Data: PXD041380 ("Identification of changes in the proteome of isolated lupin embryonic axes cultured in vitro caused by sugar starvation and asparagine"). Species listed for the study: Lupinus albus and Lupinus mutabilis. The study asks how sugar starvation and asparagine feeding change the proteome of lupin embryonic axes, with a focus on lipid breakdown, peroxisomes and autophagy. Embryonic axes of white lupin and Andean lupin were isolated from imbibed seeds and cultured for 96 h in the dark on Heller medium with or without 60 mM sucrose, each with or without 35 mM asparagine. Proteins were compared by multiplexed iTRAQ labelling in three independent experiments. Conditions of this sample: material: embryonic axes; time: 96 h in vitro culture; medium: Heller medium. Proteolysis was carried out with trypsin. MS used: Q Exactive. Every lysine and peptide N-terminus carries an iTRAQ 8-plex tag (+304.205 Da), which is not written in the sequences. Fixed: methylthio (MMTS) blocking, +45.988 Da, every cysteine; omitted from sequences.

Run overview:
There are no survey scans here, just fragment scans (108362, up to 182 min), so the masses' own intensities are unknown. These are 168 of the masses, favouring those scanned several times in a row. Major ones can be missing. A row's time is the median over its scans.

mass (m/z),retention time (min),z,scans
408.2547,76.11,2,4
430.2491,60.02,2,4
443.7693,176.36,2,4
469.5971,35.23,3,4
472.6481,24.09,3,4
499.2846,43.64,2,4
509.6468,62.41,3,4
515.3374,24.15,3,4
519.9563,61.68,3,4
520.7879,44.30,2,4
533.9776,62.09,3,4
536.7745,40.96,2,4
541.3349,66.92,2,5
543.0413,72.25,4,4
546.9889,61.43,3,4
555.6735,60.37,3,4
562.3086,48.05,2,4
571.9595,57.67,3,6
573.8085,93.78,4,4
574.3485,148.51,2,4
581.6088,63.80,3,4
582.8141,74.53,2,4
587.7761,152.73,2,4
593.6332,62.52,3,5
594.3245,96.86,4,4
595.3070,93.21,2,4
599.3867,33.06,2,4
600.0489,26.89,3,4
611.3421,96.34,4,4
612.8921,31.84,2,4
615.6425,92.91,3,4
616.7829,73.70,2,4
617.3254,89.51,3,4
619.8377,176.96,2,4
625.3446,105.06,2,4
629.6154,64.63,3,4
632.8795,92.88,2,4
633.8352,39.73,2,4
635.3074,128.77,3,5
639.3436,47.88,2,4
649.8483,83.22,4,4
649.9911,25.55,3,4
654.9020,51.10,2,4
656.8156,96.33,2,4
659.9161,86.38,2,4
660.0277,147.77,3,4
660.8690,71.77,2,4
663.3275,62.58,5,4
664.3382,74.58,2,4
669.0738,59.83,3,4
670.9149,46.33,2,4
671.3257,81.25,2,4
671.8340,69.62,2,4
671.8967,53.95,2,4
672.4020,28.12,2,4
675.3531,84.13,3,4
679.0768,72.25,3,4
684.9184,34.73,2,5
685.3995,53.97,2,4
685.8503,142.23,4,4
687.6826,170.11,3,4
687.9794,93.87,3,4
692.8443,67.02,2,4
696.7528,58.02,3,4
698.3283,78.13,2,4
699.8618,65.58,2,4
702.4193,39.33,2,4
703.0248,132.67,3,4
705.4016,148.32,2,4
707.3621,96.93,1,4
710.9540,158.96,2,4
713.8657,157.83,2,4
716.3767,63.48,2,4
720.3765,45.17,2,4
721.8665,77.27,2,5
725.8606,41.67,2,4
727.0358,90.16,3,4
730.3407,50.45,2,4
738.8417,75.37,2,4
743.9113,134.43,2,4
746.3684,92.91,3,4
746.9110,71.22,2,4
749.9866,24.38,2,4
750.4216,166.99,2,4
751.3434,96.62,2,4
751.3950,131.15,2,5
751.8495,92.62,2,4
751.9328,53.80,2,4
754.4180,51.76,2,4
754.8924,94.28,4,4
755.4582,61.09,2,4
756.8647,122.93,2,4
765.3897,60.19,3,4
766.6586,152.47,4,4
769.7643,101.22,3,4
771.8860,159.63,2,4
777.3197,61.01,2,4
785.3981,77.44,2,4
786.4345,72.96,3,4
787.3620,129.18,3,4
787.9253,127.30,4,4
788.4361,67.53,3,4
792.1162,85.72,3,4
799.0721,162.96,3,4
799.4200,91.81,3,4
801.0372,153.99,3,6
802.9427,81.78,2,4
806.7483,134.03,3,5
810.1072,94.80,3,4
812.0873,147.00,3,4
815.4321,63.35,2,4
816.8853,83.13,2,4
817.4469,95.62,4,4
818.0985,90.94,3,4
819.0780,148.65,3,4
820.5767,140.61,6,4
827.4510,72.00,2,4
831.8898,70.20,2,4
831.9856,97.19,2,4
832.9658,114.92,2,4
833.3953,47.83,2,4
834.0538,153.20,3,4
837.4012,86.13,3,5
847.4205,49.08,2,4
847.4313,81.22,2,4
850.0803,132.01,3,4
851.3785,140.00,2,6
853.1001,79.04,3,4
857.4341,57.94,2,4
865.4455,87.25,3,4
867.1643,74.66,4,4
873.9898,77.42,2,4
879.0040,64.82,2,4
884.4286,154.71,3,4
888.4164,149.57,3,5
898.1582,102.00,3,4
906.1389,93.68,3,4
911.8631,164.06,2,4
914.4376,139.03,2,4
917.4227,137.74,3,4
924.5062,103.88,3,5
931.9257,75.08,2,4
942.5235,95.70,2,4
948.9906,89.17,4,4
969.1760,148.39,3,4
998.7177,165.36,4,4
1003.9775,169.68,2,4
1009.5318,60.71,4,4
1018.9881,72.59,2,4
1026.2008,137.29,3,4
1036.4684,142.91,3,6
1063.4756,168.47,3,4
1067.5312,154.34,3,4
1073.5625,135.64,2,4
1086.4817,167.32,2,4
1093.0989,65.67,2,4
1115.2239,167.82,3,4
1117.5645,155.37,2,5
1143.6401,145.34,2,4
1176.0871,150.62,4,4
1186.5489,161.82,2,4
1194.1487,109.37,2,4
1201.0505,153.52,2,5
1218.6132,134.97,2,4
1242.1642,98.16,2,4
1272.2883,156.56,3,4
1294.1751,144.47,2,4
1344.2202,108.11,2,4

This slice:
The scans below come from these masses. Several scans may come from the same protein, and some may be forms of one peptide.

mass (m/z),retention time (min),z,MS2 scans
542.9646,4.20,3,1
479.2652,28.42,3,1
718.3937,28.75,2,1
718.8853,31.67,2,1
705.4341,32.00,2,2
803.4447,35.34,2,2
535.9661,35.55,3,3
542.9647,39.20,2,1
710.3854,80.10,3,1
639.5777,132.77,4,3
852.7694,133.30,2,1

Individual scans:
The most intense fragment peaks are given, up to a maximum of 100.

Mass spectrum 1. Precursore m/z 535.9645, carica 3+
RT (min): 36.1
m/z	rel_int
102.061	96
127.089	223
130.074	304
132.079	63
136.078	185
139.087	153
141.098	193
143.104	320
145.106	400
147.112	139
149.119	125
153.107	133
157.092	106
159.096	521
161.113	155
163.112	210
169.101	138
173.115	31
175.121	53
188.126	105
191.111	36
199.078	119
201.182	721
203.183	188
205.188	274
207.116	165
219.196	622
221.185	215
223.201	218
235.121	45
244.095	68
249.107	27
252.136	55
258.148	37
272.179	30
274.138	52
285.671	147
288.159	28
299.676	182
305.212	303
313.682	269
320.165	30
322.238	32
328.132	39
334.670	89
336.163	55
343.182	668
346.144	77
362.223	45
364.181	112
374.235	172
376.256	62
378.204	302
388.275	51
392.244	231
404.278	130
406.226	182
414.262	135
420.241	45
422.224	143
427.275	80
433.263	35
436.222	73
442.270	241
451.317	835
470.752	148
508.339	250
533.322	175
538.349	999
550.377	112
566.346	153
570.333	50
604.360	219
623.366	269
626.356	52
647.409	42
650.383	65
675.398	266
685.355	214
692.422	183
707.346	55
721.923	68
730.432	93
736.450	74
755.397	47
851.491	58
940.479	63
Peak assignments:
y1 +K: 451.317
y2 +D: 566.346
y4 +WV: 851.491
b1 +S: 392.244
b3 +PH: 626.356
b3^2+: 313.682
b4 +E: 755.397
b4^2+: 378.204
y3-18: 647.409
intact tag: 305.212
Putative peptide: SPHEWVDK, 0.90
From: Carbamoyl phosphate synthase small chain, chloroplastic (Lalb_Chr12g0203311, A0A6A4PMH8, Lupinus albus)

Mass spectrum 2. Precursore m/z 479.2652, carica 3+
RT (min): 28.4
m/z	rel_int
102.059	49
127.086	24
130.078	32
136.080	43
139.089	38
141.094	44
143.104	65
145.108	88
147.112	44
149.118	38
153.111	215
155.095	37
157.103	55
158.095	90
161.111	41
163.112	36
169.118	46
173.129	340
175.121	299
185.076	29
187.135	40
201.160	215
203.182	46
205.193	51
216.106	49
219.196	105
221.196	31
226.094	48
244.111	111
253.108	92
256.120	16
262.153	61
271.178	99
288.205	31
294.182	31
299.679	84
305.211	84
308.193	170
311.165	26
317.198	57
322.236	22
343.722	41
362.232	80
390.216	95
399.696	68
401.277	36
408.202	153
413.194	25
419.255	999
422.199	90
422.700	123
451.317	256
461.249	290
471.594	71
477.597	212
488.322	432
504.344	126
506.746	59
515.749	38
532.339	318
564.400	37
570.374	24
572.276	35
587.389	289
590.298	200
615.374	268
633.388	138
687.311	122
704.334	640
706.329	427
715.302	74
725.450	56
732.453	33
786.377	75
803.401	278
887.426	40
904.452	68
Peak assignments:
y1 +R: 175.121
y2 +S: 262.153
y3 +Q: 390.216
y4 +A: 461.249
y5 +E: 590.298
y6 +N: 704.334
y7 +V: 803.401
y8 +T: 904.452
b1 +N: 419.255
b2 +I: 532.339
b3 +T: 633.388
b4 +V: 732.453
y1-17: 158.095
y5-18: 572.276
y6-17: 687.311
y7-17: 786.377
y8-17: 887.426
b3-18: 615.374
a2: 504.344
Putative peptide: NITVNEAQSR, 0.99
From: Putative RNA recognition motif domain-containing protein (Lalb_Chr01g0002531, A0A6A4R3V8, Lupinus albus)

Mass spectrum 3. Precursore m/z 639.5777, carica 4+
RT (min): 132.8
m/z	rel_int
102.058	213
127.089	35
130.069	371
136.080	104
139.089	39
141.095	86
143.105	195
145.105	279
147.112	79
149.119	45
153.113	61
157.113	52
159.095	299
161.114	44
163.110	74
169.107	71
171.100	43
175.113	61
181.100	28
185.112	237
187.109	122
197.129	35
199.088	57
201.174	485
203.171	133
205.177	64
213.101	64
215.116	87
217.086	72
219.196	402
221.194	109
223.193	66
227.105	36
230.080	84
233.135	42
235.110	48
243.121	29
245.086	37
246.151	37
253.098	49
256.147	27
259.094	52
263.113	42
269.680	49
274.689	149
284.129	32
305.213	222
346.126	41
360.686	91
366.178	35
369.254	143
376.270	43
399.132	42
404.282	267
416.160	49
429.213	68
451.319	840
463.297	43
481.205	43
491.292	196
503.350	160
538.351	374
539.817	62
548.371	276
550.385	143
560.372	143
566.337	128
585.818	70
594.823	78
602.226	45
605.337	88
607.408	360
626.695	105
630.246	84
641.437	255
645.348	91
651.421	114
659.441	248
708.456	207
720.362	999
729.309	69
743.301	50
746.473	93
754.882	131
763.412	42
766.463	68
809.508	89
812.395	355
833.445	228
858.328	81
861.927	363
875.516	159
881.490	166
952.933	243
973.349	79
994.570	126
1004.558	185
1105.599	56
Peak assignments:
y1 +K: 451.319
y2 +S: 538.351
y2^2+: 269.680
y4 +DI: 766.463
y5 +D: 881.490
y6 +L: 994.570
y10^2+: 754.882
y11^2+ +D: 812.395
y12^2+ +V: 861.927
b1 +W: 491.292
b2 +N: 605.337
b3 +D: 720.362
b4 +I: 833.445
b13^2+: 952.933
a1: 463.297
DHL internal: 366.178
DDHL internal: 481.205
intact tag: 305.213
Putative peptide: WNDIVDFDDHLDDISK, 0.99
From: Putative ER membrane protein complex subunit 8/9 (Lalb_Chr13g0300511, A0A6A5NQL0, Lupinus albus)

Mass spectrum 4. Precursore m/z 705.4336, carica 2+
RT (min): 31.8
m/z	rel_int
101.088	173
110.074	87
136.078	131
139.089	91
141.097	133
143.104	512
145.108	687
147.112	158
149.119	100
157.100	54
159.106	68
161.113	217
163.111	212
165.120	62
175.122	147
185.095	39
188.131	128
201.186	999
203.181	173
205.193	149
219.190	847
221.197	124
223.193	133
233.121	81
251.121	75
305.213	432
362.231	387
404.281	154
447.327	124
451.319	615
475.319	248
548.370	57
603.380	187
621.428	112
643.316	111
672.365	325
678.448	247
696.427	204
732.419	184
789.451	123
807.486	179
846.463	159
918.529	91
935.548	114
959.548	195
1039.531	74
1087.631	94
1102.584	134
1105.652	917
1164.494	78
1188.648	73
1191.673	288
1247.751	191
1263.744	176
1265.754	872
Peak assignments:
y1 +K: 451.319
y3 +GI: 621.428
y4 +G: 678.448
y5 +E: 807.486
y6 +Q: 935.548
b1 +G: 362.231
b2 +L: 475.319
b3 +Q: 603.380
b4 +E: 732.419
b5 +G: 789.451
b6 +G: 846.463
b7 +I: 959.548
y6-17: 918.529
a2: 447.327
prec-18^2+: 696.427
intact tag: 305.213
Putative peptide: GLQEGGIK, 0.99
From: Lipoxygenase (Lalb_Chr25g0280951, A0A6A4NB55, Lupinus albus)

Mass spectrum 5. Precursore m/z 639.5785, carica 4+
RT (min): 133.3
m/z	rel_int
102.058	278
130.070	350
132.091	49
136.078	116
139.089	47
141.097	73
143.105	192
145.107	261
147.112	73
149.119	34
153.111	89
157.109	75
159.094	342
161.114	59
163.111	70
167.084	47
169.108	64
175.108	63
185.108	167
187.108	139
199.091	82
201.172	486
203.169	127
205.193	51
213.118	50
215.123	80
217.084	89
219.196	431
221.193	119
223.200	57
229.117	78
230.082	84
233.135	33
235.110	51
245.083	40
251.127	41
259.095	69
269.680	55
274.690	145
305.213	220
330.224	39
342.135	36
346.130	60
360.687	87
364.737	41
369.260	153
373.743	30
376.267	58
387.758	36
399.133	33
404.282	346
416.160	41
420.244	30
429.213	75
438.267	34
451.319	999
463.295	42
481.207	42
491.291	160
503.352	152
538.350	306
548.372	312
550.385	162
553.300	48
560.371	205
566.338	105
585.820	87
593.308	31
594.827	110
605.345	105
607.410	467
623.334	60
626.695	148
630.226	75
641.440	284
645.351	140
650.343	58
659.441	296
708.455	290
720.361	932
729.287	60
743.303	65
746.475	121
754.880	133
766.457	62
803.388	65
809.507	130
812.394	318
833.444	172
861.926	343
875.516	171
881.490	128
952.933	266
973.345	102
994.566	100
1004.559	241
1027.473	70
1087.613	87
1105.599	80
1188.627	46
The same precursor as scan 3. Recurring here: scan 3's y2, y2^2+, y4, y5, y6, y10^2+, y11^2+ and y12^2+.
Peak assignments:
y1 +K: 451.319
y2 +S: 538.350
y2^2+: 269.680
y4 +DI: 766.457
y5 +D: 881.490
y6 +L: 994.566
y10^2+: 754.880
y11^2+ +D: 812.394
y12^2+ +V: 861.926
b1 +W: 491.291
b3 +ND: 720.361
b4 +I: 833.444
b13^2+: 952.933
y11-18^2+: 803.388
a1: 463.295
DDHL internal: 481.207
imm W: 159.094
intact tag: 305.213
Putative peptide: WNDIVDFDDHLDDISK, 0.99
From: Putative ER membrane protein complex subunit 8/9 (Lalb_Chr13g0300511, A0A6A5NQL0, Lupinus albus)

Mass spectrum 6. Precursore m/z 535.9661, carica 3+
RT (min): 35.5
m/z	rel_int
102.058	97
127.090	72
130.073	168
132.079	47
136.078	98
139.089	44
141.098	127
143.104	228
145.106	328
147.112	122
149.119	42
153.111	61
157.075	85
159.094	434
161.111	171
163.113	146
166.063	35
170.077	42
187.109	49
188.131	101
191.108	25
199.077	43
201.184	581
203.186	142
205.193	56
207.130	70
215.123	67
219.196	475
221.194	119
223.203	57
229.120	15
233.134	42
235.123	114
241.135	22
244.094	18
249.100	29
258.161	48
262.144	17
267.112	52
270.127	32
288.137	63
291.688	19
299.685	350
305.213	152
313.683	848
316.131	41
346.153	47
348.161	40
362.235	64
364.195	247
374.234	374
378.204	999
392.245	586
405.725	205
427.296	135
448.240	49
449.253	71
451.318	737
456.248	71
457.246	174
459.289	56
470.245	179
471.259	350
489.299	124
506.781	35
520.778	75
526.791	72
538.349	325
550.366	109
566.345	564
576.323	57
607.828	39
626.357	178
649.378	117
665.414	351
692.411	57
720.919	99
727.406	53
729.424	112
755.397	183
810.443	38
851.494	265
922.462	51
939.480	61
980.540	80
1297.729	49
The same precursor as scan 1. Recurring here: that scan's b1, b3, b3^2+, b4, b4^2+, y1, y2 and y4.
Peak assignments:
y1 +K: 451.318
y2 +D: 566.345
y3 +V: 665.414
y4 +W: 851.494
y5 +E: 980.540
y7^2+ +PH: 607.828
b1 +S: 392.245
b2 +P: 489.299
b3 +H: 626.357
b3^2+: 313.683
b4 +E: 755.397
b4^2+: 378.204
b6^2+ +WV: 520.778
a4: 727.406
EW-28 internal: 288.137
EW internal: 316.131
imm W: 159.094
intact tag: 305.213
Putative peptide: SPHEWVDK, 0.99
From: Carbamoyl phosphate synthase small chain, chloroplastic (Lalb_Chr12g0203311, A0A6A4PMH8, Lupinus albus)

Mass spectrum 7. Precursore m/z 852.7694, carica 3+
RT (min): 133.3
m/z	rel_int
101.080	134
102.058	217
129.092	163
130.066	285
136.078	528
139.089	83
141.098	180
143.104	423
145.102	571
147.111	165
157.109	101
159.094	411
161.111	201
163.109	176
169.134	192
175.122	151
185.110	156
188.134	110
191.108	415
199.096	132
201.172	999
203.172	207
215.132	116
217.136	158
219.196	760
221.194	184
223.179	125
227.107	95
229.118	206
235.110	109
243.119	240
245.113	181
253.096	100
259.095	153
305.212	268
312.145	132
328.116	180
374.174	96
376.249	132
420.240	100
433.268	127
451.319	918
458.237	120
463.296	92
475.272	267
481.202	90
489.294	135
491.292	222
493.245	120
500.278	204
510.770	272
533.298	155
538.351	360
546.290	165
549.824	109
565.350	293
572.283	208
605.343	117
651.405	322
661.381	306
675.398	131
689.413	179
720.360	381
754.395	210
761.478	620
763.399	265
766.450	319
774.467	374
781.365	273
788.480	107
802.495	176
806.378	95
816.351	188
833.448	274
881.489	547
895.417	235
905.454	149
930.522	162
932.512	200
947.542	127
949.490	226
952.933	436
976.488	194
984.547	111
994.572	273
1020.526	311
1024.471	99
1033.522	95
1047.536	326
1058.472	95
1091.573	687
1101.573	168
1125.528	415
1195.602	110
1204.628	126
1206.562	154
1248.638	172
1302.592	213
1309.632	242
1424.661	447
Peak assignments:
y1 +K: 451.319
y2 +S: 538.351
y4 +DI: 766.450
y5 +D: 881.489
y6 +L: 994.572
b1 +W: 491.292
b2 +N: 605.343
b3 +D: 720.360
b4 +I: 833.448
b5 +V: 932.512
b6 +D: 1047.536
b8 +FD: 1309.632
b9 +D: 1424.661
b10^2+ +H: 781.365
b12^2+ +LD: 895.417
b13^2+ +D: 952.933
a1: 463.296
DDHL internal: 481.202
imm W: 159.094
intact tag: 305.212
Putative peptide: WNDIVDFDDHLDDISK isolated at M+1, 0.99
From: Putative ER membrane protein complex subunit 8/9 (Lalb_Chr13g0300511, A0A6A5NQL0, Lupinus albus)

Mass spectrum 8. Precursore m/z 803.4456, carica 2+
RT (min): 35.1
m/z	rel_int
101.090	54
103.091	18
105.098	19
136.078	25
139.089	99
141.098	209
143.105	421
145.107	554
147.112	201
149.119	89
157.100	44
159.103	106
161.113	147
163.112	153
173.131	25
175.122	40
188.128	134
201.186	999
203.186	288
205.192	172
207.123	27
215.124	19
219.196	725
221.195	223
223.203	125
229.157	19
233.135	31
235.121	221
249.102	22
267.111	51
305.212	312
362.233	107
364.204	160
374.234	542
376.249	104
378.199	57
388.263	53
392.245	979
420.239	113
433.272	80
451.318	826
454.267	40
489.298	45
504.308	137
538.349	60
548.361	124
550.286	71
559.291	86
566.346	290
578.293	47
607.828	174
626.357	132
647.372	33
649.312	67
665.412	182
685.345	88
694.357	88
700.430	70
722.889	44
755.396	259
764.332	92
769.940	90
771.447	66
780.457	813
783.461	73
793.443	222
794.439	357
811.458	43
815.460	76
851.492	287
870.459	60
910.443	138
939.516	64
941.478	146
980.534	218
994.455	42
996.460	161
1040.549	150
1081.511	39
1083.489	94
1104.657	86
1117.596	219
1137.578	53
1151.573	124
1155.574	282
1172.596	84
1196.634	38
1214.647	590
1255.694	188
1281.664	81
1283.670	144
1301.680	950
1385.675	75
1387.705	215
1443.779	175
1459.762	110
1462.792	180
The same neutral mass as scan 6, in a different charge state and at about the same time. The peaks in common include that scan's b4, b4^2+, y1, y2, y3, y4, y5 and y7^2+.
Peak assignments:
y1 +K: 451.318
y2 +D: 566.346
y3 +V: 665.412
y4 +W: 851.492
y5 +E: 980.534
y6 +H: 1117.596
y7 +P: 1214.647
y7^2+: 607.828
b1 +S: 392.245
b2 +P: 489.298
b3 +H: 626.357
b4 +E: 755.396
b4^2+: 378.199
b5 +W: 941.478
b6 +V: 1040.549
b7 +D: 1155.574
b7^2+: 578.293
y7-18: 1196.634
prec-18^2+: 794.439
PHEWV internal: 649.312
PHEWVD internal: 764.332
intact tag: 305.212
Putative peptide: SPHEWVDK, 0.99
From: Carbamoyl phosphate synthase small chain, chloroplastic (Lalb_Chr12g0203311, A0A6A4PMH8, Lupinus albus)

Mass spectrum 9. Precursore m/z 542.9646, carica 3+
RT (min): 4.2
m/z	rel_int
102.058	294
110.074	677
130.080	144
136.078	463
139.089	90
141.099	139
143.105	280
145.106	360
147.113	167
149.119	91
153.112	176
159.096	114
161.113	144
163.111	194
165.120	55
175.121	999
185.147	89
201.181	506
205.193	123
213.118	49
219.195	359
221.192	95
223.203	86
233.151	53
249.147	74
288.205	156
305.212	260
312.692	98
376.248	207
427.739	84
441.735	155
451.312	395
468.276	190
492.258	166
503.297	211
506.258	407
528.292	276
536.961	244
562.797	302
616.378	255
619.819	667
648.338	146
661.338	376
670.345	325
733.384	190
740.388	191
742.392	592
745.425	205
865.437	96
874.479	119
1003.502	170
Peak assignments:
y1 +R: 175.121
y2 +L: 288.205
y4 +NT: 503.297
y5 +L: 616.378
y6 +E: 745.425
y7 +E: 874.479
y8 +E: 1003.502
b1 +Y: 468.276
b2^2+ +R: 312.692
b4^2+ +EE: 441.735
b5^2+ +E: 506.258
b6^2+ +L: 562.797
b7^2+ +N: 619.819
b8^2+ +T: 670.345
b4-17: 865.437
b8-18^2+: 661.338
prec-18^3+: 536.961
imm Y: 136.078
intact tag: 305.212
Putative peptide: YREEELNTLR, 0.99
From: Lipoxygenase (Lalb_Chr25g0280951, A0A6A4NB55, Lupinus albus)

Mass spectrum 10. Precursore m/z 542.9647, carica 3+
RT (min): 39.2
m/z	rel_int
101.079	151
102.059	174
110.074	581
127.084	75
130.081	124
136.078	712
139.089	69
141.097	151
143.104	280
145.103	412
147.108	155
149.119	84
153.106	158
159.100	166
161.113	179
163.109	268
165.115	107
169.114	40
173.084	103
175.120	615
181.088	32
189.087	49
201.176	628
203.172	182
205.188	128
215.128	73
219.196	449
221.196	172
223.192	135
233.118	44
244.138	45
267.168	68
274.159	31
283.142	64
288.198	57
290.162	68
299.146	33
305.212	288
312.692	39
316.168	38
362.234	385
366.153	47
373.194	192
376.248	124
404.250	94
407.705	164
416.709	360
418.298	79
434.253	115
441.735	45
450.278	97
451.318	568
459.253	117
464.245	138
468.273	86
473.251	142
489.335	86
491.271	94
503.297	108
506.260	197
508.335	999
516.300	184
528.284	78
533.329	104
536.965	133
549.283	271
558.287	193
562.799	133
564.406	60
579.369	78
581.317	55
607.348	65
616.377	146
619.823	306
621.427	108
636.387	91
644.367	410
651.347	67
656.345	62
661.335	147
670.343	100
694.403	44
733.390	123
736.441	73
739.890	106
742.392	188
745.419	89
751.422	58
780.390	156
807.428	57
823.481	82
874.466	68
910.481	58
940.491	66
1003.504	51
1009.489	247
The same precursor as scan 9, but 35 min later. Recurring here: that scan's b8^2+, y1, y2, y4, y5, y6, y7 and y8.
Peak assignments:
y1 +R: 175.120
y2 +L: 288.198
y4 +NT: 503.297
y5 +L: 616.377
y6 +E: 745.419
y7 +E: 874.466
y8 +E: 1003.504
b1 +Y: 468.273
b2^2+ +R: 312.692
b4^2+ +EE: 441.735
b5^2+ +E: 506.260
b6^2+ +L: 562.799
b7^2+ +N: 619.823
b8^2+ +T: 670.343
b2-17: 607.348
b8-18^2+: 661.335
prec-18^3+: 536.965
imm Y: 136.078
intact tag: 305.212
Putative peptide: YREEELNTLR, 0.99
From: Lipoxygenase (Lalb_Chr25g0280951, A0A6A4NB55, Lupinus albus)

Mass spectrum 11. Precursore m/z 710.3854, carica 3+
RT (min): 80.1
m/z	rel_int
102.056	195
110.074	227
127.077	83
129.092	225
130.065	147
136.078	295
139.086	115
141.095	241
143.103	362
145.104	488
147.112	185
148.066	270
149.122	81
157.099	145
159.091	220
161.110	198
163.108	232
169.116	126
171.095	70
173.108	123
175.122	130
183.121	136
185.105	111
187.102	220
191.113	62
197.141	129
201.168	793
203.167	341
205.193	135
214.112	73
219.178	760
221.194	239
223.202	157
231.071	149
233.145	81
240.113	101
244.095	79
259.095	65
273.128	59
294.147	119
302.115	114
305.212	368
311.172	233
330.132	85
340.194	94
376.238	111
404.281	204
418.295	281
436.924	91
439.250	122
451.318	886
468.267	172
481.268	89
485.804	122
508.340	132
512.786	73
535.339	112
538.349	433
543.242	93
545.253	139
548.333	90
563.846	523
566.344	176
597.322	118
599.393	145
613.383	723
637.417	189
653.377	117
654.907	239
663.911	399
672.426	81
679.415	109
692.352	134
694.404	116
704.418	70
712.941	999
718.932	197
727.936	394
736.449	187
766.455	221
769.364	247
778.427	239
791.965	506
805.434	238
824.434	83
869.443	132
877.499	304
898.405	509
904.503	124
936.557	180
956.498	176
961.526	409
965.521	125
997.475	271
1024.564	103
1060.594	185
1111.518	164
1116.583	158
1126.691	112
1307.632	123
Peak assignments:
y1 +K: 451.318
y2 +S: 538.349
y3 +N[+0.9840]: 653.377
y5 +TD: 869.443
b4: 692.352
b5 +L: 805.434
b6 +V: 904.503
b7 +G: 961.526
b8 +V: 1060.594
intact tag: 305.212
Putative peptide: QDGSLVGVLSTDN[+0.9840]SK, 0.90
From: Carbamoyl phosphate synthase small chain, chloroplastic (Lalb_Chr12g0203311, A0A6A4PMH8, Lupinus albus)

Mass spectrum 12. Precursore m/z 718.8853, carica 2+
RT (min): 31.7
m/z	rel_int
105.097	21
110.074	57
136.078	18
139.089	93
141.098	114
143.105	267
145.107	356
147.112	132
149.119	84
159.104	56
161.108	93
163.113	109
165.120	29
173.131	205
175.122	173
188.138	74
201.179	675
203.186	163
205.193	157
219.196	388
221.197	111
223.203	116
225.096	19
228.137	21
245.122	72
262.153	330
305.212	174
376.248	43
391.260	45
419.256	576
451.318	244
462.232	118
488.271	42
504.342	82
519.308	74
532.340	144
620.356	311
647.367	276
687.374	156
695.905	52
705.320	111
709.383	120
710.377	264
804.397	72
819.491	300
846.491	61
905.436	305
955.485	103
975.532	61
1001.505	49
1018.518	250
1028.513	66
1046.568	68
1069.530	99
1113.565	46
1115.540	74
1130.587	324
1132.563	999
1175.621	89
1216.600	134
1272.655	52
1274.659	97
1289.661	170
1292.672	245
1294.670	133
Compared with scan 2, the neutral mass is about 0.98 Da heavier. Recurring here: scan 2's b1, b2, y1 and y2. Shifted by that mass: that scan's y4 to 462.232, y6 to 705.320, y7 to 804.397, y8 to 905.436.
Peak assignments:
y1 +R: 175.122
y2 +S: 262.153
y4 +AQ[+0.9840]: 462.232
y6 +NE: 705.320
y7 +V: 804.397
y8 +T: 905.436
y9 +I: 1018.518
b1 +N: 419.256
b2 +I: 532.340
b5 +TVN: 846.491
b6 +E: 975.532
b7 +A: 1046.568
b8 +Q[+0.9840]: 1175.621
y2-17: 245.122
y9-17: 1001.505
a1: 391.260
a2: 504.342
prec-17^2+: 710.377
intact tag: 305.212
Putative peptide: NITVNEAQ[+0.9840]SR, 0.99
From: Putative RNA recognition motif domain-containing protein (Lalb_Chr01g0002531, A0A6A4R3V8, Lupinus albus)

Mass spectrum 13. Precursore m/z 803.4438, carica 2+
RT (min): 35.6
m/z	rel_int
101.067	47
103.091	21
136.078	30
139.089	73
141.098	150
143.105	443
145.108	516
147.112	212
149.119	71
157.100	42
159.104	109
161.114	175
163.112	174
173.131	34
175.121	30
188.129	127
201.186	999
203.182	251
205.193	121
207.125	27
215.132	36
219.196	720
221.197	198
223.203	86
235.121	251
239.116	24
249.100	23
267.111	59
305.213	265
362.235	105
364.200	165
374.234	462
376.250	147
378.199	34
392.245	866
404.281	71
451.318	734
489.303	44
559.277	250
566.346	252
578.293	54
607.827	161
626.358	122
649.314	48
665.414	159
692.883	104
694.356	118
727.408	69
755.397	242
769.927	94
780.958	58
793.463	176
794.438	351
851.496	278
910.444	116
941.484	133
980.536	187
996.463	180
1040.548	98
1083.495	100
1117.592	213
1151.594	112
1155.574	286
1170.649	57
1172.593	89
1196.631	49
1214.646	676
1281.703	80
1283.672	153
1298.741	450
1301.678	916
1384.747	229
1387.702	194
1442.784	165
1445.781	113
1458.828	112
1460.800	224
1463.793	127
Same neutral mass as scan 1, in a different charge state. The peaks in common include that scan's b1, b3, b4, b4^2+, y1, y2 and y4.
Peak assignments:
y1 +K: 451.318
y2 +D: 566.346
y3 +V: 665.414
y4 +W: 851.496
y5 +E: 980.536
y6 +H: 1117.592
y7 +P: 1214.646
y7^2+: 607.827
b1 +S: 392.245
b2 +P: 489.303
b3 +H: 626.358
b4 +E: 755.397
b4^2+: 378.199
b5 +W: 941.484
b6 +V: 1040.548
b7 +D: 1155.574
b7^2+: 578.293
y7-18: 1196.631
a4: 727.408
prec-18^2+: 794.438
PHEWV internal: 649.314
intact tag: 305.213
Putative peptide: SPHEWVDK, 0.99
From: Carbamoyl phosphate synthase small chain, chloroplastic (Lalb_Chr12g0203311, A0A6A4PMH8, Lupinus albus)

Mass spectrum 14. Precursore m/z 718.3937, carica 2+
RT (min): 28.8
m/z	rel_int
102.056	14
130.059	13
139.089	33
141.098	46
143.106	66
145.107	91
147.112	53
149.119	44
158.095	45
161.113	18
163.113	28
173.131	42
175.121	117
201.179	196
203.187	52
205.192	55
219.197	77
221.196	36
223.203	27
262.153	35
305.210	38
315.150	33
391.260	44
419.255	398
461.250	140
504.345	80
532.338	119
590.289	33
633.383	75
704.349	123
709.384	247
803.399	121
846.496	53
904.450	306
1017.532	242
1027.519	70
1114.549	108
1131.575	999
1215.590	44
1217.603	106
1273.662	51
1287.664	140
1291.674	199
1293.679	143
The same neutral mass as scan 2, at another charge and at about the same time. Recurring here: scan 2's b2, b3, y1, y2, y4, y5, y7 and y8.
Peak assignments:
y1 +R: 175.121
y2 +S: 262.153
y4 +AQ: 461.250
y5 +E: 590.289
y7 +VN: 803.399
y8 +T: 904.450
y9 +I: 1017.532
b1 +N: 419.255
b2 +I: 532.338
b3 +T: 633.383
b5 +VN: 846.496
y1-17: 158.095
a1: 391.260
a2: 504.345
prec-18^2+: 709.384
imm E: 102.056
Putative peptide: NITVNEAQSR, 0.99
From: Putative RNA recognition motif domain-containing protein (Lalb_Chr01g0002531, A0A6A4R3V8, Lupinus albus)

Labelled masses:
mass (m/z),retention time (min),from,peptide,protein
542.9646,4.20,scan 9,YREEELNTLR,Lipoxygenase (A0A6A4NB55)
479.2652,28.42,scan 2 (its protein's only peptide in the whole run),NITVNEAQSR,Putative RNA recognition motif domain-containing protein (A0A6A4R3V8) (rests on one peptide)
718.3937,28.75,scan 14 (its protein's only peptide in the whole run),NITVNEAQSR,Putative RNA recognition motif domain-containing protein (A0A6A4R3V8) (rests on one peptide)
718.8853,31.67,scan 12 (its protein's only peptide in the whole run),NITVNEAQ[+0.9840]SR,Putative RNA recognition motif domain-containing protein (A0A6A4R3V8) (rests on one peptide)
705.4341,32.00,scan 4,GLQEGGIK,Lipoxygenase (A0A6A4NB55)
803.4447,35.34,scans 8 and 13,SPHEWVDK,"Carbamoyl phosphate synthase small chain, chloroplastic (A0A6A4PMH8)"
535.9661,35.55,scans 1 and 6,SPHEWVDK,"Carbamoyl phosphate synthase small chain, chloroplastic (A0A6A4PMH8)"
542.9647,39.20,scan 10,YREEELNTLR,Lipoxygenase (A0A6A4NB55)
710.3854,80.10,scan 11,QDGSLVGVLSTDN[+0.9840]SK,"Carbamoyl phosphate synthase small chain, chloroplastic (A0A6A4PMH8)"
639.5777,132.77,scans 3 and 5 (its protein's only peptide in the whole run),WNDIVDFDDHLDDISK,Putative ER membrane protein complex subunit 8/9 (A0A6A5NQL0) (rests on one peptide)
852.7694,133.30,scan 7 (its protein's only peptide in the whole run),WNDIVDFDDHLDDISK isolated at M+1,Putative ER membrane protein complex subunit 8/9 (A0A6A5NQL0) (rests on one peptide)

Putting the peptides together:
- Scans 1, 6, 8, 11 and 13: 2 peptides of Carbamoyl phosphate synthase small chain, chloroplastic (Lalb_Chr12g0203311, A0A6A4PMH8, Lupinus albus). These scans cover residues 170-184 and 211-218 of its 434 residues.
- Scans 4, 9 and 10: 2 peptides of Lipoxygenase (Lalb_Chr25g0280951, A0A6A4NB55, Lupinus albus). These scans cover residues 199-208 and 323-330 of its 870 residues.